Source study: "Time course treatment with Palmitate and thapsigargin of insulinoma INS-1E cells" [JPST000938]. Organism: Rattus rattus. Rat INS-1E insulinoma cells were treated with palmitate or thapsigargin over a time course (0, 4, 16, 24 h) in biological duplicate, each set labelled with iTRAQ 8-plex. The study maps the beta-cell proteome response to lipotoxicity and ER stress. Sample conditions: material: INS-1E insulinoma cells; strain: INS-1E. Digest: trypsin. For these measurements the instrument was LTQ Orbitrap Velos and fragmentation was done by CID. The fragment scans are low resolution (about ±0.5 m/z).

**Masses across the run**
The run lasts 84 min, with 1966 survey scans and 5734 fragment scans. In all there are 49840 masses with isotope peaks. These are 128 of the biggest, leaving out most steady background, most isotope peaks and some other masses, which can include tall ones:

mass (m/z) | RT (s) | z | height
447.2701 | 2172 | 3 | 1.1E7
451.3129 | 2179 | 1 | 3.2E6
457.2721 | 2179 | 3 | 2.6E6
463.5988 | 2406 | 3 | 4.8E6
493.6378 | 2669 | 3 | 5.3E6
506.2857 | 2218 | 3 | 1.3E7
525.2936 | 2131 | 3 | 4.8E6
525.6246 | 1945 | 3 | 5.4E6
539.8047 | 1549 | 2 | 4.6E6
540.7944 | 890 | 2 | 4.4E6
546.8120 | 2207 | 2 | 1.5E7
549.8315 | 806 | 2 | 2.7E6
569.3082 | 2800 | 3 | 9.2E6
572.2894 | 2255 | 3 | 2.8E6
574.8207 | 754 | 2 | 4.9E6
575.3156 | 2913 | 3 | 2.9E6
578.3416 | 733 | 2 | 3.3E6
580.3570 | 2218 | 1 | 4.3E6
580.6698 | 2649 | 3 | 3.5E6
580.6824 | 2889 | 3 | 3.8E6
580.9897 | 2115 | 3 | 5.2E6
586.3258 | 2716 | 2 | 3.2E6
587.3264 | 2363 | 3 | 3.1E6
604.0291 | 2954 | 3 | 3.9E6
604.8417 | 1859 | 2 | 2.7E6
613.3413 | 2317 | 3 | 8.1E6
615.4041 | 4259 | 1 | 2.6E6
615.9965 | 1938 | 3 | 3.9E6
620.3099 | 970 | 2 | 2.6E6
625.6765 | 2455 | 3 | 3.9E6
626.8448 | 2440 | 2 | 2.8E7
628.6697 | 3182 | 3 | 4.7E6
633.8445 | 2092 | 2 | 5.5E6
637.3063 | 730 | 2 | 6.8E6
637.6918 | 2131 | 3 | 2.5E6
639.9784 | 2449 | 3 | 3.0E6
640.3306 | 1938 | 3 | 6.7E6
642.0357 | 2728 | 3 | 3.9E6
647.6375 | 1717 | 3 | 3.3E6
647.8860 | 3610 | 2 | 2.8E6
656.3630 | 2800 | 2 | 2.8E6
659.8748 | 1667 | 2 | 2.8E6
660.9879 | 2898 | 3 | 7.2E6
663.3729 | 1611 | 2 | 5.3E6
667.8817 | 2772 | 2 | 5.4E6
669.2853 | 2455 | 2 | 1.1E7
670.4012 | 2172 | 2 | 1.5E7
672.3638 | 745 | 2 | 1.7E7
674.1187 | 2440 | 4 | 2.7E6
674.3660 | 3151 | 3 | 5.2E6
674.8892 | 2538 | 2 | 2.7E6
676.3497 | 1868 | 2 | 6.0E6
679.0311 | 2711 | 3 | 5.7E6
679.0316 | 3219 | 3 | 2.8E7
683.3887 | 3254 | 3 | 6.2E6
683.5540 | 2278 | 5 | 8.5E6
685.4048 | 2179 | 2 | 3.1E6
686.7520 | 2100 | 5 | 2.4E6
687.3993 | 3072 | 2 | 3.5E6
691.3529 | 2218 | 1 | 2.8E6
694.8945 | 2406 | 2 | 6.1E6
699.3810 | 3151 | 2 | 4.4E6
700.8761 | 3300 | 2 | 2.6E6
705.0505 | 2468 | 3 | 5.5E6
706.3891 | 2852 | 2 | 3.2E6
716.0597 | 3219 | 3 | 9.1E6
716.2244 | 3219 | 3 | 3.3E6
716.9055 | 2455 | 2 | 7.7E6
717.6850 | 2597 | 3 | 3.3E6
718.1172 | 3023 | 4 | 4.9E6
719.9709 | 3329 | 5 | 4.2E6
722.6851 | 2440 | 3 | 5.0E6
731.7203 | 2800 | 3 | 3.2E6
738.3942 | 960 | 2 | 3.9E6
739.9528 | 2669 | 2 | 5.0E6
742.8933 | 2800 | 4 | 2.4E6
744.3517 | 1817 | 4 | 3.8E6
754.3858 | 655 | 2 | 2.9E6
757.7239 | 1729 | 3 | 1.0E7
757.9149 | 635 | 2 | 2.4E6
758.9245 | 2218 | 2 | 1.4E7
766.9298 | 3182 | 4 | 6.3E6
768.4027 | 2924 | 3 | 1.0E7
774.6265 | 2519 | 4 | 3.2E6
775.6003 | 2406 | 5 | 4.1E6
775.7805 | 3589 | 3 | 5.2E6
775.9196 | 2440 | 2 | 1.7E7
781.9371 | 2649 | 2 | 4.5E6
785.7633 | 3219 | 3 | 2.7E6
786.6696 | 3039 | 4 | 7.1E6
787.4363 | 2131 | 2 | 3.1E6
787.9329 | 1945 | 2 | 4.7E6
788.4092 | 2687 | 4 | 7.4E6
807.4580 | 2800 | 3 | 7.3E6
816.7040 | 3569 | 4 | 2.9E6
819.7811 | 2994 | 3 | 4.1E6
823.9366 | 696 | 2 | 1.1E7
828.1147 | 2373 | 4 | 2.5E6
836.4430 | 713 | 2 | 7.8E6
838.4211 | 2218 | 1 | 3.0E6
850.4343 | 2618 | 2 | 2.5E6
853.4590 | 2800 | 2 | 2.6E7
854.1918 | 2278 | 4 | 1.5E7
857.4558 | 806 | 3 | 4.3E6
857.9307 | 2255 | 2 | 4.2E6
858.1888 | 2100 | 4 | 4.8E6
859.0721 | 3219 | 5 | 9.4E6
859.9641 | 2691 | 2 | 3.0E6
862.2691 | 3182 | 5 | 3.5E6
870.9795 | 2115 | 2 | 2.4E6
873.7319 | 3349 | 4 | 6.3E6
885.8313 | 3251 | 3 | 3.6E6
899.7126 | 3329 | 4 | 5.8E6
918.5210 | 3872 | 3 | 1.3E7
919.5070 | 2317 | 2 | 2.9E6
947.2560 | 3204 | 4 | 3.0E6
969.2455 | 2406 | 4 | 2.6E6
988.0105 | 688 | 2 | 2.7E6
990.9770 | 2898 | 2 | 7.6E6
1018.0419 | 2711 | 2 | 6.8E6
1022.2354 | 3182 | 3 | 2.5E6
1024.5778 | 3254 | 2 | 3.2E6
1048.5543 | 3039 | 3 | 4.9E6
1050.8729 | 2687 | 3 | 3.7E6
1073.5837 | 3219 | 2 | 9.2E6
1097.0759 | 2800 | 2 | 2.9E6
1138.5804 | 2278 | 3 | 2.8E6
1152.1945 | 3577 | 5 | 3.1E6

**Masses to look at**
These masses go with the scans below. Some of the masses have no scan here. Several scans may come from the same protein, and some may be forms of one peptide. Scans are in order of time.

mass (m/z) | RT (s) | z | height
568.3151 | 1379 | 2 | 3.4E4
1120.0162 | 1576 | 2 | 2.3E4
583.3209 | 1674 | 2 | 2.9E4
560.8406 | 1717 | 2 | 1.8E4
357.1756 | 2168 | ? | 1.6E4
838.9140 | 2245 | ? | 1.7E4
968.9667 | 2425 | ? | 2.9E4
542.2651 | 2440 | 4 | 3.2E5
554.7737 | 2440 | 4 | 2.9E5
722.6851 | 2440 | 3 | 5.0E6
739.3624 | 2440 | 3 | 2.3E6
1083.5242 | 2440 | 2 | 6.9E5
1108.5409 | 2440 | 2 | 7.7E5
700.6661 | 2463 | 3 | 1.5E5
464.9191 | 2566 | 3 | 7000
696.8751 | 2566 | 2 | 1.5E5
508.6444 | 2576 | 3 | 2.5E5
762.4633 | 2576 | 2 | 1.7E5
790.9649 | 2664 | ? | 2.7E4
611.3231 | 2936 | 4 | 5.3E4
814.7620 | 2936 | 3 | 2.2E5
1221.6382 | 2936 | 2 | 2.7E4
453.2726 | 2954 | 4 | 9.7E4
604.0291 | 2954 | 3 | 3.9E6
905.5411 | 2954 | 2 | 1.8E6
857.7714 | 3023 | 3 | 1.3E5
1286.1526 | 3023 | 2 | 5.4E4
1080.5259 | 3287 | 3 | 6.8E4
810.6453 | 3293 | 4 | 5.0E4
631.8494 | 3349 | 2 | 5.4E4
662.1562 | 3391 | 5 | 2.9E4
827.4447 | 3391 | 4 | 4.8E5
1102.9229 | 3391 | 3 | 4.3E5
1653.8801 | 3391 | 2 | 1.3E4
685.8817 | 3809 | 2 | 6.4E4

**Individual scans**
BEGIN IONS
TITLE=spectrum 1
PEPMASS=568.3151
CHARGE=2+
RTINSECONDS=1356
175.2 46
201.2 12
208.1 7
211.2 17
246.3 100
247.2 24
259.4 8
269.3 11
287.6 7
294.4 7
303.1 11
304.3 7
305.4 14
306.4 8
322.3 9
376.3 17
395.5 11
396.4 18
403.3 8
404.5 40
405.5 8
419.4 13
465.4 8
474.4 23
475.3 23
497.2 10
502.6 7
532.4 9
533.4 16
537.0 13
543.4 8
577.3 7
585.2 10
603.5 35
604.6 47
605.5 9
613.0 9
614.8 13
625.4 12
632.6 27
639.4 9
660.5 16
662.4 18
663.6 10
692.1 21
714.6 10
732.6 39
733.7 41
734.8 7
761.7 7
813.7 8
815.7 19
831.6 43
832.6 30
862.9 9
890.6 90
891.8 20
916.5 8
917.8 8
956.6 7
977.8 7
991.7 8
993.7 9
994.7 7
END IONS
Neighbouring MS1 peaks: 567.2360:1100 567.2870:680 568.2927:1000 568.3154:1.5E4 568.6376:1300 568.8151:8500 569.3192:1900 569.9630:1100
Annotation:
* 246.3 = y2
* 890.6 = b5
* 175.2 = y1
* 404.5 = b1
* 732.6 = y6
* 603.5 = y5
* 474.4 = y4
* 662.4 = b3
* 376.3 = a1
* 533.4 = b2
* 663.6 = b3 M+1
* 405.5 = b1 M+1
* 761.7 = b4
Possible sequences:
  (itraq8)-VEEVEAR, probability 0.95
Protein: 5'-AMP-activated protein kinase catalytic subunit alpha-2 (Prkaa2, Q09137, Rattus norvegicus)

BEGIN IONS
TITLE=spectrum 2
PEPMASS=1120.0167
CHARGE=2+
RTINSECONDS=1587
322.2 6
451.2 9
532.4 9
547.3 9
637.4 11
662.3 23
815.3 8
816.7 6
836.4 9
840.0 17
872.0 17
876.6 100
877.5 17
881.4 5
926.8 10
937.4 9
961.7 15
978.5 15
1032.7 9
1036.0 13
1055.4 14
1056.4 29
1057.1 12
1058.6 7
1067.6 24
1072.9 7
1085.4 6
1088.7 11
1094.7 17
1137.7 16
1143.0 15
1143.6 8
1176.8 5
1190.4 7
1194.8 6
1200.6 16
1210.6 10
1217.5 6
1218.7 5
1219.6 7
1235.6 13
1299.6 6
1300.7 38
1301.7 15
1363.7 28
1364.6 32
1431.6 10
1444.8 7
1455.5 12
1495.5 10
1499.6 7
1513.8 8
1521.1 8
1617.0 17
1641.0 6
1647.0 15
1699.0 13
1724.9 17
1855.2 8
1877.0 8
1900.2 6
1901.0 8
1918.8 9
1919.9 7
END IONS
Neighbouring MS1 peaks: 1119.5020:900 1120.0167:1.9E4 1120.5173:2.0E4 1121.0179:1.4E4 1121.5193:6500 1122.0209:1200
Annotation:
* 876.6 = b5
* 1363.7 = y11
* 662.3 = b3
* 877.5 = b5 M+1
* 547.3 = b2
* 1032.7 = b6
* 451.2 = y3
* 532.4 = y8++
* 815.3 = y6
* 1190.4 = y10-NH3
* 322.2 = y2
* 1176.8 = b8
Possible sequences:
  (itraq8)-EIDVDRSGTM(ox)NSYEM(ox)R, probability 0.99
Protein: Calpain-2 catalytic subunit (Capn2, Q07009, Rattus norvegicus)

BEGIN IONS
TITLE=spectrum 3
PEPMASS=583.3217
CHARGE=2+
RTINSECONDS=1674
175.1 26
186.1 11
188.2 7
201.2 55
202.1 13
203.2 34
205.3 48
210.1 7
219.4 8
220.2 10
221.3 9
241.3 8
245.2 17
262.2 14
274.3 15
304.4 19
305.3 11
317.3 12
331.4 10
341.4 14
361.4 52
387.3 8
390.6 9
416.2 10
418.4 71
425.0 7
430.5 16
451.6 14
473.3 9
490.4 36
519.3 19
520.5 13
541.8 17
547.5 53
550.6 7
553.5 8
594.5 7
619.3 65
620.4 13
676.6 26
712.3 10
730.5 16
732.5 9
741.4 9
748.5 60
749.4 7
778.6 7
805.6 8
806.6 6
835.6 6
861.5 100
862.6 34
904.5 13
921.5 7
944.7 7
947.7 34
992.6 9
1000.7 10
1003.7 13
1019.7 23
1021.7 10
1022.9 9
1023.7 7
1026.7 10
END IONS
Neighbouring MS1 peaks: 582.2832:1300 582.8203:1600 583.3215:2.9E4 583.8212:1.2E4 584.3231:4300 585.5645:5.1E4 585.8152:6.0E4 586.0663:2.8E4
Annotation:
* 418.4 = b1
* 619.3 = y5
* 748.5 = y6
* 547.5 = b2
* 361.4 = y3
* 490.4 = y4
* 175.1 = y1
* 676.6 = b3
* 519.3 = a2
* 245.2 = y2-NH3
* 262.2 = y2
* 620.4 = y5 M+1
* 904.5 = b5
* 390.6 = a1
* 473.3 = y4-NH3
* 805.6 = b4
* 749.4 = y6 M+1
Possible sequences:
  (itraq8)-LEEEVSR, probability 0.50
  (itraq8)-IEEEVSR, probability 0.50
I/L variants: identical fragment masses.
Protein: NADH dehydrogenase [ubiquinone] 1 alpha subcomplex assembly factor 4 (Ndufaf4, Q9NQR8, Rattus norvegicus)

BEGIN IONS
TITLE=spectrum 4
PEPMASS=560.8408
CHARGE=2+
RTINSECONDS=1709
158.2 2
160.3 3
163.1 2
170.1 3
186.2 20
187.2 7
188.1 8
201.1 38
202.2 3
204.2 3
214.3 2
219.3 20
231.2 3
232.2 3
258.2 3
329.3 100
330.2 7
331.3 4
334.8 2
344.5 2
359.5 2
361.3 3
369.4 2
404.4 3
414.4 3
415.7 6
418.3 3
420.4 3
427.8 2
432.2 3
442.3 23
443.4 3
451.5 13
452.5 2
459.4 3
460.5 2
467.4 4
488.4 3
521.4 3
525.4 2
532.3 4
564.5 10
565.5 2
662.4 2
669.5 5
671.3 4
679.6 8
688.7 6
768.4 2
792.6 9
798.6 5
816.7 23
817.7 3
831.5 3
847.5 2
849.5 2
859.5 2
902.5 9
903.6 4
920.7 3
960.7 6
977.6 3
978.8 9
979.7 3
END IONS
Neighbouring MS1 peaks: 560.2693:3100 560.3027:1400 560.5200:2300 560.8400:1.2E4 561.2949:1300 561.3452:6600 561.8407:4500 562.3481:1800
Annotation: no ion series assigned
Possible sequences: no confident match

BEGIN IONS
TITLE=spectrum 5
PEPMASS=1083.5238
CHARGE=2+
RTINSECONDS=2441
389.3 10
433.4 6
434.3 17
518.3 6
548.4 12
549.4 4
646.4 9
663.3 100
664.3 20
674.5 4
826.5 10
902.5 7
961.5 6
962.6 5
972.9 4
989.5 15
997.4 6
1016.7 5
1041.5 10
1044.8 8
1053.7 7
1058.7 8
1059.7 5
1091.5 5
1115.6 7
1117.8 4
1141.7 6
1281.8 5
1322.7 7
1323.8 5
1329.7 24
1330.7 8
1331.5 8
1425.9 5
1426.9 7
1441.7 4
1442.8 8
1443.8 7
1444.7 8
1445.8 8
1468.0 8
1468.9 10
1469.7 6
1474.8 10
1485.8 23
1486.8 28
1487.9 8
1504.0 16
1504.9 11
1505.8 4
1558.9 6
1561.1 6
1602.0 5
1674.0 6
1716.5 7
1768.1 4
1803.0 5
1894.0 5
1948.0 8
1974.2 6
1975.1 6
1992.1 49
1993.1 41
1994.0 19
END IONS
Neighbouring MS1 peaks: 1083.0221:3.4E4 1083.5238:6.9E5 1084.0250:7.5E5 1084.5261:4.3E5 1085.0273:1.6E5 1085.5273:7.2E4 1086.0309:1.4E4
Annotation:
* 663.3 = b3
* 1992.1 = b14
* 1993.1 = b14 M+1
* 1486.8 = y12-NH3
* 1485.8 = y12-H2O
* 664.3 = b3 M+1
* 434.3 = b1
* 989.5 = b5
* 548.4 = b2
* 389.3 = y3
* 826.5 = b4
* 1474.8 = b10
* 646.4 = b3-NH3
* 1058.7 = y9-H2O
* 1487.9 = y12-NH3 M+1
* 1322.7 = y11-H2O
* 1974.2 = b14-H2O
* 674.5 = y5-H2O
* 549.4 = b2 M+1
Possible sequences:
  (itraq8)-ENDYYTPTGEFRVDR, probability 0.99
Protein: Dolichyl-diphosphooligosaccharide--protein glycosyltransferase subunit STT3A (Stt3a, A0A8I6AND0, Rattus norvegicus)

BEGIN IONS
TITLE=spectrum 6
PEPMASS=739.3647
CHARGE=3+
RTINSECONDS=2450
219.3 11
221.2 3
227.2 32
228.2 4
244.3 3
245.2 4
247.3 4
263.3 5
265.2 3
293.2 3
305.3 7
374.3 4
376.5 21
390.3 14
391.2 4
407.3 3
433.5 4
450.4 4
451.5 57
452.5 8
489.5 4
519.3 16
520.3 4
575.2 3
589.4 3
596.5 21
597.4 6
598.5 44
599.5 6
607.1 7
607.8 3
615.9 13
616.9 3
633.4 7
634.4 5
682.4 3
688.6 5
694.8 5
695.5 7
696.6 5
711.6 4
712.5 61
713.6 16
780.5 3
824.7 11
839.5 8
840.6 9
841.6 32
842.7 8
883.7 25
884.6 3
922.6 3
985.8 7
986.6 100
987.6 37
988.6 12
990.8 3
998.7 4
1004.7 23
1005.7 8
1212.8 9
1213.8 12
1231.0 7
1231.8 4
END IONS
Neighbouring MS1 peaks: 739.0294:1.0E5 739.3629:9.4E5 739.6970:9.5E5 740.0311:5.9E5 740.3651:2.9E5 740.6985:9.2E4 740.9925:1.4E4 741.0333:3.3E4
Annotation:
* 986.6 = b6
* 712.5 = y3
* 451.5 = y1
* 598.5 = y2
* 987.6 = b6 M+1
* 841.6 = y4
* 883.7 = b12++ or y11-H2O++
* 1004.7 = y5
* 596.5 = b3
* 376.5 = b1
* 713.6 = y3 M+1
* 615.9 = y7++
* 1213.8 = y7-NH3
* 1212.8 = b8 or y7-H2O
* 839.5 = b5
* 452.5 = y1 M+1
* 1005.7 = y5 M+1
* 842.7 = y4 M+1
* 695.5 = y3-NH3
* 599.5 = y2 M+1
* 597.4 = b3 M+1
* 688.6 = b9++
Possible sequences:
  (itraq8)-AGYQDM(ox)PEYENFK(itraq8), probability 0.99
Protein: Protein transport protein SEC23 (Sec23b, A0A8I5ZKS5, Rattus norvegicus)

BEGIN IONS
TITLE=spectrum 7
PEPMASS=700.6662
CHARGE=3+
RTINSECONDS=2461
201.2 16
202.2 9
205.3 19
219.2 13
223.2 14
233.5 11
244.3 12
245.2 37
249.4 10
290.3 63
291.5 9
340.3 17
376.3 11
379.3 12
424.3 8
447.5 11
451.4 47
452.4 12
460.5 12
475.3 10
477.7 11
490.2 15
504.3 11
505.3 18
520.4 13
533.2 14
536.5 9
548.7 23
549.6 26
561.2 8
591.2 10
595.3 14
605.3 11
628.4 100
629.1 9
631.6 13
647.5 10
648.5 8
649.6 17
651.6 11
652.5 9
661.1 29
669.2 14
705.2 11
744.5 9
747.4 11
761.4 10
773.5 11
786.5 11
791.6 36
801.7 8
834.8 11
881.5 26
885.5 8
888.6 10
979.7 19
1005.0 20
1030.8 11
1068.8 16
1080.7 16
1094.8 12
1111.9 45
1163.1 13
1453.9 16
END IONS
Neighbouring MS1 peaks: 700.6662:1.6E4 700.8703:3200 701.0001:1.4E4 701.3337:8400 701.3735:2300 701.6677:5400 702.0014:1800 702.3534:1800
Annotation: no ion series assigned
Possible sequences: unknown

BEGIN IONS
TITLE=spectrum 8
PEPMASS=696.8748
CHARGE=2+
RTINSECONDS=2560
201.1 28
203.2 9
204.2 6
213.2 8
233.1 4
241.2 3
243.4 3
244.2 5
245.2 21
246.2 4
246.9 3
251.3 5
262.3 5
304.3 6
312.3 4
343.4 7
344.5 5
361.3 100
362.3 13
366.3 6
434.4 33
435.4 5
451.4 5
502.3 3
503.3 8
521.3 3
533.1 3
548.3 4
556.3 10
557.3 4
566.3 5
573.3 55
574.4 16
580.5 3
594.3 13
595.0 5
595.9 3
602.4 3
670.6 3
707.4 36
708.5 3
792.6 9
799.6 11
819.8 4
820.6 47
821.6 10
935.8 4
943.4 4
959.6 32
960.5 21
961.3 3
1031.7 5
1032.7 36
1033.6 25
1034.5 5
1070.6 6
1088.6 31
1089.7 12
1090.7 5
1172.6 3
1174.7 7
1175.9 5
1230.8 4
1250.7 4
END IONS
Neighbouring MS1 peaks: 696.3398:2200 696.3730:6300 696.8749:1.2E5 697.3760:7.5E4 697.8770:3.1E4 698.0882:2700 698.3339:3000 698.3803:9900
Annotation:
* 361.3 = y3
* 573.3 = y5
* 820.6 = b4
* 707.4 = b3
* 1032.7 = b6
* 434.4 = b1
* 959.6 = y8
* 1033.6 = b6 M+1
* 960.5 = y8 M+1
* 245.2 = y2-NH3
* 574.4 = y5 M+1
* 362.3 = y3 M+1
* 594.3 = b2
* 799.6 = y7
* 821.6 = b4 M+1
* 556.3 = y5-NH3
* 792.6 = a4
* 244.2 = y2-H2O
* 435.4 = b1 M+1
* 262.3 = y2
* 566.3 = a2
* 557.3 = y5-NH3 M+1
* 708.5 = b3 M+1
Possible sequences:
  (itraq8)-EC(cam)IIPDVSR, probability 0.99
Protein: Protein O-linked-mannose beta-1,2-N-acetylglucosaminyltransferase 1 (Pomgnt1, Q5XIN7, Rattus norvegicus)

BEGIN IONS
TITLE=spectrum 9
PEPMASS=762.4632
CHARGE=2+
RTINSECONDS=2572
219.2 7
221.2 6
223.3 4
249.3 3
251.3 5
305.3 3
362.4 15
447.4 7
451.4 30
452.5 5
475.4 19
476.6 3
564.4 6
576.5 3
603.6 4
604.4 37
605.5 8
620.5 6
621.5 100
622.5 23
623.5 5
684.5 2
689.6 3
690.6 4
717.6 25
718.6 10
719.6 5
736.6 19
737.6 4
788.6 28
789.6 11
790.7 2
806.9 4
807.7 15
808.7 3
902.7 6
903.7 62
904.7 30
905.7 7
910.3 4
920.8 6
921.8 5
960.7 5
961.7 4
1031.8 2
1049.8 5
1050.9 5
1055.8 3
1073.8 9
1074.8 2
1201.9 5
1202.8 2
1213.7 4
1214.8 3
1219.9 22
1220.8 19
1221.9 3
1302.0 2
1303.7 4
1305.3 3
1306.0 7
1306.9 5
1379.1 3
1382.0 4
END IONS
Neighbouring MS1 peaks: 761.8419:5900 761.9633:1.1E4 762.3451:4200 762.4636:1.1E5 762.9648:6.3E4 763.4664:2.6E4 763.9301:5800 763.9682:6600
Annotation:
* 621.5 = y3
* 903.7 = b6
* 604.4 = b3
* 451.4 = y1
* 904.7 = b6 M+1
* 788.6 = b5
* 717.6 = b4
* 622.5 = y3 M+1
* 475.4 = b2
* 736.6 = y4
* 807.7 = y5
* 362.4 = b1
* 789.6 = b5 M+1
* 718.6 = b4 M+1
* 1073.8 = b8
* 605.5 = b3 M+1
* 447.4 = a2
* 564.4 = y2
* 920.8 = y6
* 902.7 = y6-H2O
* 960.7 = b7
* 1049.8 = y7
* 921.8 = y6 M+1
* 452.5 = y1 M+1
* 737.6 = y4 M+1
* 603.6 = y3-H2O
* 961.7 = b7 M+1
* 689.6 = a4
* 1055.8 = b8-H2O
* 808.7 = y5 M+1
* 576.5 = a3
* 476.6 = b2 M+1
* 1031.8 = y7-H2O
* 1074.8 = b8 M+1
Possible sequences:
  (itraq8)-GLELAN(deam)GIK(itraq8), probability 0.99
Protein: Insulin-degrading enzyme (Ide, P35559, Rattus norvegicus)

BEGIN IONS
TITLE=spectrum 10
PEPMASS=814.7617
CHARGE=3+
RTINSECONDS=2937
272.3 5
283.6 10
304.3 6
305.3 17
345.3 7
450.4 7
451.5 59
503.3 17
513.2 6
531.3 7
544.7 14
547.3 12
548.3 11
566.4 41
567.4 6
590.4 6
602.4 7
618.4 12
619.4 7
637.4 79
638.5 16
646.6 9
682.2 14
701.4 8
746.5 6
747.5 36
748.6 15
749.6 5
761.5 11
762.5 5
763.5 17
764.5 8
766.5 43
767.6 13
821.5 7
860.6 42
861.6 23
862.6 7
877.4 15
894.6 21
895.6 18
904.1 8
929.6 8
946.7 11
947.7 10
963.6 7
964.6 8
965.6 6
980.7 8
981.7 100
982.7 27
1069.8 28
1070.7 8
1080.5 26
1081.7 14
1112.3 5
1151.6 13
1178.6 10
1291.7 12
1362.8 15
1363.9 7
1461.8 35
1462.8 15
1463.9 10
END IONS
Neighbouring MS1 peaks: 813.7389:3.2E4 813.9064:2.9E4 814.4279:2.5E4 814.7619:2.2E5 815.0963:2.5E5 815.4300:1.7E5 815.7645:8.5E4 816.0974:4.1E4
Annotation:
* 981.7 = y6
* 637.4 = y3
* 451.5 = y1
* 766.5 = y4
* 860.6 = b7
* 566.4 = y2
* 747.5 = b6
* 1461.8 = b13
* 982.7 = y6 M+1
* 861.6 = b7 M+1
* 894.6 = y5
* 638.5 = y3 M+1
* 1462.8 = b13 M+1
* 1362.8 = b12
* 682.2 = b12++
* 767.6 = y4 M+1
* 1151.6 = y8
* 1291.7 = b11
* 618.4 = b5
* 547.3 = b4
* 1178.6 = b10
* 646.6 = b11++
* 929.6 = b8-H2O
* 964.6 = y6-NH3
* 1363.9 = b12 M+1
* 963.6 = y6-H2O
* 965.6 = y6-NH3 M+1
* 567.4 = y2 M+1
Possible sequences:
  (itraq8)-GGGAAEISC(cam)ALAVSQEADK(itraq8), probability 0.99
Protein: T-complex protein 1 subunit epsilon (Cct5, Q68FQ0, Rattus norvegicus)

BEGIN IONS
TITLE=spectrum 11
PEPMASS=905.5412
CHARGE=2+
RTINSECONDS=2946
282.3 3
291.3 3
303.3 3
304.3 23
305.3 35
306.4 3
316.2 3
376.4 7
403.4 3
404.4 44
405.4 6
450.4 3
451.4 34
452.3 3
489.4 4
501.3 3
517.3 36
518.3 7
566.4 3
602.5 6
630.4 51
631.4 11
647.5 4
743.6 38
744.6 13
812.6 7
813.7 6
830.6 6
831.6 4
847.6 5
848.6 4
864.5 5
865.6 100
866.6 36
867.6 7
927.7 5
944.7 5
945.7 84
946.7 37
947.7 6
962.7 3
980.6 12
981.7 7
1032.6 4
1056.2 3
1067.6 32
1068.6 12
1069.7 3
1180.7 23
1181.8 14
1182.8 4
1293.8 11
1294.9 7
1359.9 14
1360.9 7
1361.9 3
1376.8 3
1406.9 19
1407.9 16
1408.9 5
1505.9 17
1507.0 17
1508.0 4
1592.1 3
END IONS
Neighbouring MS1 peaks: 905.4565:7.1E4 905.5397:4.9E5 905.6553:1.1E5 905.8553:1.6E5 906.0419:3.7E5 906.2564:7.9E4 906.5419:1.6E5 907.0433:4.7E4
Annotation:
* 865.6 = y5
* 945.7 = b6
* 630.4 = b3
* 404.4 = b1
* 743.6 = b4
* 946.7 = b6 M+1
* 517.3 = b2
* 866.6 = y5 M+1
* 451.4 = y1
* 1067.6 = y7
* 1180.7 = y8
* 1406.9 = y10
* 1407.9 = y10 M+1
* 1181.8 = y8 M+1
* 1359.9 = b10
* 744.6 = b4 M+1
* 980.6 = y6
* 1068.6 = y7 M+1
* 631.4 = b3 M+1
* 1293.8 = y9
* 981.7 = y6 M+1
* 1360.9 = b10 M+1
* 1294.9 = y9 M+1
* 812.6 = b5-H2O
* 376.4 = a1
* 518.3 = b2 M+1
* 405.4 = b1 M+1
* 830.6 = b5
* 602.5 = a3
* 847.6 = y5-H2O
* 927.7 = b6-H2O
* 647.5 = y9++
* 489.4 = a2
* 962.7 = y6-H2O
* 452.3 = y1 M+1
* 566.4 = y2
Possible sequences:
  (itraq8)-VLLISDPTTDK(itraq8), probability 0.99
Protein: Insulin-degrading enzyme (Ide, P35559, Rattus norvegicus)

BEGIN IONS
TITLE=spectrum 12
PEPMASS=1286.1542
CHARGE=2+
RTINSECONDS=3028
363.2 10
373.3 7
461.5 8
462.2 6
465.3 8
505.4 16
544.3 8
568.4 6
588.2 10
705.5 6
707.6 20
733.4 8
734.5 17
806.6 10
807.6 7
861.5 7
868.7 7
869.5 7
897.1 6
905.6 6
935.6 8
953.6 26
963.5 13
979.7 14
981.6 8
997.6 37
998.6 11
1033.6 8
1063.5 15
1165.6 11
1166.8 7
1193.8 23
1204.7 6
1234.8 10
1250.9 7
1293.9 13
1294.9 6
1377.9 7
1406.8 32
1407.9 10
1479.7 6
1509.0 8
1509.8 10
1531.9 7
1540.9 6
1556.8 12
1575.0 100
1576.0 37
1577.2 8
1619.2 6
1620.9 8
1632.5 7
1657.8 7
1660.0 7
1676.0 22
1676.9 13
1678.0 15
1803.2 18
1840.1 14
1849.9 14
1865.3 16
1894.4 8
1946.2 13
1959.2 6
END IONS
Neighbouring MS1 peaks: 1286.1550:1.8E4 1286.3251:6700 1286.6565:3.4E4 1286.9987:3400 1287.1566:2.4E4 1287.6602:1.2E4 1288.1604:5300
Annotation:
* 1575.0 = y14
* 997.6 = b7
* 1576.0 = y14 M+1
* 1406.8 = y12
* 1676.0 = y15
* 707.6 = y6
* 1865.3 = b15
* 505.4 = b2
* 1063.5 = y9
* 979.7 = b7-H2O
* 1293.9 = y11
* 1676.9 = y15 M+1
* 1556.8 = y14-H2O
* 998.6 = b7 M+1
* 1165.6 = b9
* 588.2 = y10-H2O++
* 1407.9 = y12 M+1
* 806.6 = y7
* 733.4 = b5
* 1509.0 = b12
* 935.6 = y8
* 1250.9 = a10
* 1657.8 = y15-H2O
* 868.7 = a6
* 1166.8 = b9 M+1
* 705.5 = a5
* 1294.9 = y11 M+1
Possible sequences:
  (itraq8)-EAGGNYTPALTEQEVYAQVAR, probability 0.99
Protein: Paired amphipathic helix protein Sin3a (Sin3a, D3ZBP2, Rattus norvegicus)

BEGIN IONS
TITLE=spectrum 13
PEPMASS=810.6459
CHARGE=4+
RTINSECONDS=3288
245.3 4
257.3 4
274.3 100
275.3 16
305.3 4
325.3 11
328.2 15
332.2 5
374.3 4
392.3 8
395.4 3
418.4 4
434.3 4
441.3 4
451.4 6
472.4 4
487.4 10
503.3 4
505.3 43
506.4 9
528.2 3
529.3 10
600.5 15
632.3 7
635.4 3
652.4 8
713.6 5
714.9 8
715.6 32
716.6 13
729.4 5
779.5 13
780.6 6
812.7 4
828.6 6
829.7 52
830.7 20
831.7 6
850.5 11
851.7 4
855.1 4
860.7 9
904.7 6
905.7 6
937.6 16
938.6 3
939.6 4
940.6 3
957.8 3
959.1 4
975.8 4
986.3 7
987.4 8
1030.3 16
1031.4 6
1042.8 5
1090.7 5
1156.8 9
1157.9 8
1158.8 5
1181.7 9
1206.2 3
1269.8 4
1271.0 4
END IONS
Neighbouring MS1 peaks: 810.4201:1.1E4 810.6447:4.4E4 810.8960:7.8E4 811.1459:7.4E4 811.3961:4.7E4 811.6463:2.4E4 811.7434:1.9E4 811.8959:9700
Annotation:
* 274.3 = y2
* 829.7 = b5
* 505.3 = b2
* 715.6 = b4
* 830.7 = b5 M+1
* 937.6 = y8
* 1030.3 = b16++
* 779.5 = y6
* 716.6 = b4 M+1
* 850.5 = y7
* 487.4 = b2-H2O
* 1181.7 = y10
* 1156.8 = b8
* 506.4 = b2 M+1
* 392.3 = b1
* 632.3 = y5
* 986.3 = y17++
* 780.6 = y6 M+1
* 904.7 = y16++
* 1042.8 = y18++
* 812.7 = b5-NH3
* 855.1 = y15++
* 1269.8 = b9
* 851.7 = y7 M+1
* 1271.0 = b9 M+1
* 503.3 = y4
* 257.3 = y2-NH3
* 1206.2 = y21++
* 938.6 = y8 M+1
Possible sequences:
  (itraq8)-SLPINPDDLYVSVHGM(ox)PFSAM(ox)ENDVR, probability 0.99
Protein: RNA-binding protein 12 (Rbm12, A0A9K3Y8G9, Rattus norvegicus)

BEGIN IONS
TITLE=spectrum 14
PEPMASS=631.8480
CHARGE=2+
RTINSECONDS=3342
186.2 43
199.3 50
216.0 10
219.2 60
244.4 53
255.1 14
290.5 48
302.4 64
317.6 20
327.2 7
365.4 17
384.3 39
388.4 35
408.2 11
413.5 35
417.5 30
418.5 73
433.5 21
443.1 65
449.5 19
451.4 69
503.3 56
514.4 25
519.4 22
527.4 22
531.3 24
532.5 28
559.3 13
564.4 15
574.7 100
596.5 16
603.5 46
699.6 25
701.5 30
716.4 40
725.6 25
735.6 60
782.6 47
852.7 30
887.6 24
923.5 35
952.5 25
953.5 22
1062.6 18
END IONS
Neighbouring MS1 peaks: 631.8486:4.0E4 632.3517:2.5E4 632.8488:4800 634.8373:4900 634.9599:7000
Annotation: no ion series assigned
Possible sequences: none found

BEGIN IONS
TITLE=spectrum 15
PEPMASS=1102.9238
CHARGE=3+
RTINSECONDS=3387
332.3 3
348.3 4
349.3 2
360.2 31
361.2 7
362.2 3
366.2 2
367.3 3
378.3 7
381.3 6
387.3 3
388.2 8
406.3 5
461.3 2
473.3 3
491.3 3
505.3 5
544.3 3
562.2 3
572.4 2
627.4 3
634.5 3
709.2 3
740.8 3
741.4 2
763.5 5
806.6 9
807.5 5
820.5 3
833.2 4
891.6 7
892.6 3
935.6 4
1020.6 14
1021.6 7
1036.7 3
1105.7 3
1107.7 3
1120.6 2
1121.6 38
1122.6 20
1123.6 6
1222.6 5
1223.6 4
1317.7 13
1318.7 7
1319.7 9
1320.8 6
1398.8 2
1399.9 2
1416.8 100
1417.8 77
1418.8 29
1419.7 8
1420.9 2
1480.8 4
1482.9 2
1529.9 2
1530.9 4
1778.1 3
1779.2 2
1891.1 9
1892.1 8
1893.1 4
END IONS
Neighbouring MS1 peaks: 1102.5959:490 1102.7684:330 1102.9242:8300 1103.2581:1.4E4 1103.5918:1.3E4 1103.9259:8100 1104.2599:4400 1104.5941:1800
Annotation:
* 1416.8 = y13
* 1417.8 = y13 M+1
* 1121.6 = b8
* 1122.6 = b8 M+1
* 1020.6 = b7
* 1317.7 = b10
* 806.6 = y7
* 1319.7 = y12
* 1891.1 = b15
* 1892.1 = b15 M+1
* 891.6 = b6
* 378.3 = a1
* 1318.7 = b10 M+1
* 1021.6 = b7 M+1
* 1320.8 = y12 M+1
* 1222.6 = y11
* 763.5 = b4
* 807.5 = y7 M+1
* 505.3 = b2
* 406.3 = b1
* 1480.8 = b11
* 935.6 = y8
* 1223.6 = y11 M+1
* 709.2 = y13++
* 387.3 = y3
* 1107.7 = y10
* 892.6 = b6 M+1
* 820.5 = b5
* 634.5 = b3
* 1778.1 = b14
* 1529.9 = y14
* 572.4 = y5
* 1398.8 = y13-H2O
* 1779.2 = b14 M+1
* 1399.9 = y13-H2O M+1
Possible sequences:
  (itraq8)-TVEEGAETPVYLALLPPDATEPHGQLVR, probability 0.99
Protein: Carbonyl reductase [NADPH] 3 (Cbr3, B2GV72, Rattus norvegicus)

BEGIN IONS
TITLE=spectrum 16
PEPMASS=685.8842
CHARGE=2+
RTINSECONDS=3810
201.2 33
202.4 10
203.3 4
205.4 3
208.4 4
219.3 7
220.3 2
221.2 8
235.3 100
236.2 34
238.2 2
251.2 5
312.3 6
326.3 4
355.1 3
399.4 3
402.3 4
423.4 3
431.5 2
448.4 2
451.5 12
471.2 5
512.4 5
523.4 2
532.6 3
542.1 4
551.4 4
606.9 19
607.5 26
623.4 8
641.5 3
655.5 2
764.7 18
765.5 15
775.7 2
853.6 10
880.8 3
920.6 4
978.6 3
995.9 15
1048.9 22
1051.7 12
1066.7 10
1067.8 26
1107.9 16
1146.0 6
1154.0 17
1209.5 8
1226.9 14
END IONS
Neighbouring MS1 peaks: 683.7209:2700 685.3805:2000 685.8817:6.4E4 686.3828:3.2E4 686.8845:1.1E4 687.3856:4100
Annotation: no ion series assigned
Possible sequences: unidentified

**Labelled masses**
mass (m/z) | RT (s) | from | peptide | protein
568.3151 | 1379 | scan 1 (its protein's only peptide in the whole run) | (itraq8)-VEEVEAR | Prkaa2 (rests on one peptide)
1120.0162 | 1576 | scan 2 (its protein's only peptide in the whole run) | (itraq8)-EIDVDRSGTM(ox)NSYEM(ox)R | Capn2 (rests on one peptide)
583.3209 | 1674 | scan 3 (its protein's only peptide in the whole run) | (itraq8)-LEEEVSR (I or L uncertain) | Ndufaf4 (rests on one peptide)
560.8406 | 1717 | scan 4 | unlabelled | -
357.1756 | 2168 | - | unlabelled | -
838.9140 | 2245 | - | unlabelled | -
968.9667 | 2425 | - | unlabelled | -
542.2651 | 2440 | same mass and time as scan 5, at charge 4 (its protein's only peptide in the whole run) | (itraq8)-ENDYYTPTGEFRVDR | Stt3a (rests on one peptide)
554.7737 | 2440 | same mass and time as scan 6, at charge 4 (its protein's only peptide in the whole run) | (itraq8)-AGYQDM(ox)PEYENFK(itraq8) | Sec23b (rests on one peptide)
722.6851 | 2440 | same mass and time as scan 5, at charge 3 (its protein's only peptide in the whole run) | (itraq8)-ENDYYTPTGEFRVDR | Stt3a (rests on one peptide)
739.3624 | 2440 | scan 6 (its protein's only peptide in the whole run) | (itraq8)-AGYQDM(ox)PEYENFK(itraq8) | Sec23b (rests on one peptide)
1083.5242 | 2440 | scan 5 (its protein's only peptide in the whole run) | (itraq8)-ENDYYTPTGEFRVDR | Stt3a (rests on one peptide)
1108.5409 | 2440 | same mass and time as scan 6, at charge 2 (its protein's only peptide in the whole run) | (itraq8)-AGYQDM(ox)PEYENFK(itraq8) | Sec23b (rests on one peptide)
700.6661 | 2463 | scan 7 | unlabelled | -
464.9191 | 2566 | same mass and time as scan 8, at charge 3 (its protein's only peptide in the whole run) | (itraq8)-EC(cam)IIPDVSR | Pomgnt1 (rests on one peptide)
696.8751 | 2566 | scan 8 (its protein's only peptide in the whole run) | (itraq8)-EC(cam)IIPDVSR | Pomgnt1 (rests on one peptide)
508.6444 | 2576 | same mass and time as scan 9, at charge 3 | (itraq8)-GLELAN(deam)GIK(itraq8) | Ide
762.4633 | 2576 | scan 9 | (itraq8)-GLELAN(deam)GIK(itraq8) | Ide
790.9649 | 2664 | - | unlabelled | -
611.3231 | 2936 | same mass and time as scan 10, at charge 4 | (itraq8)-GGGAAEISC(cam)ALAVSQEADK(itraq8) | Cct5
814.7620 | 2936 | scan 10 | (itraq8)-GGGAAEISC(cam)ALAVSQEADK(itraq8) | Cct5
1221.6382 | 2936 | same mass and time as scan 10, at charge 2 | (itraq8)-GGGAAEISC(cam)ALAVSQEADK(itraq8) | Cct5
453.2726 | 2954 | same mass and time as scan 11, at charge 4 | (itraq8)-VLLISDPTTDK(itraq8) | Ide
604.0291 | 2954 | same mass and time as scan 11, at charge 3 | (itraq8)-VLLISDPTTDK(itraq8) | Ide
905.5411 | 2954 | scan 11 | (itraq8)-VLLISDPTTDK(itraq8) | Ide
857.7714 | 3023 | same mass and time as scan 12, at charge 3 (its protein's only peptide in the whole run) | (itraq8)-EAGGNYTPALTEQEVYAQVAR | Sin3a (rests on one peptide)
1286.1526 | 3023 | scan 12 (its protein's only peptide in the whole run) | (itraq8)-EAGGNYTPALTEQEVYAQVAR | Sin3a (rests on one peptide)
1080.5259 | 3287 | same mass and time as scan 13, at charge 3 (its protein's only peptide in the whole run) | (itraq8)-SLPINPDDLYVSVHGM(ox)PFSAM(ox)ENDVR | Rbm12 (rests on one peptide)
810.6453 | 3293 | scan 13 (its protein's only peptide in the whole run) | (itraq8)-SLPINPDDLYVSVHGM(ox)PFSAM(ox)ENDVR | Rbm12 (rests on one peptide)
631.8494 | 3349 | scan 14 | unlabelled | -
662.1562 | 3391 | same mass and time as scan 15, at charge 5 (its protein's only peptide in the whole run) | (itraq8)-TVEEGAETPVYLALLPPDATEPHGQLVR | Cbr3 (rests on one peptide)
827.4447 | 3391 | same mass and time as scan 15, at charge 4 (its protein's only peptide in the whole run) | (itraq8)-TVEEGAETPVYLALLPPDATEPHGQLVR | Cbr3 (rests on one peptide)
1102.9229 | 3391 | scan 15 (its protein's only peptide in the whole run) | (itraq8)-TVEEGAETPVYLALLPPDATEPHGQLVR | Cbr3 (rests on one peptide)
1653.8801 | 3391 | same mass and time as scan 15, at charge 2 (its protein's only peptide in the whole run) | (itraq8)-TVEEGAETPVYLALLPPDATEPHGQLVR | Cbr3 (rests on one peptide)
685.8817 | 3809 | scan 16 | unlabelled | -

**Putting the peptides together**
- Scans 9 and 11: 2 peptides of Insulin-degrading enzyme (Ide, P35559, Rattus norvegicus). These scans cover residues 66-85 of its 1019 residues.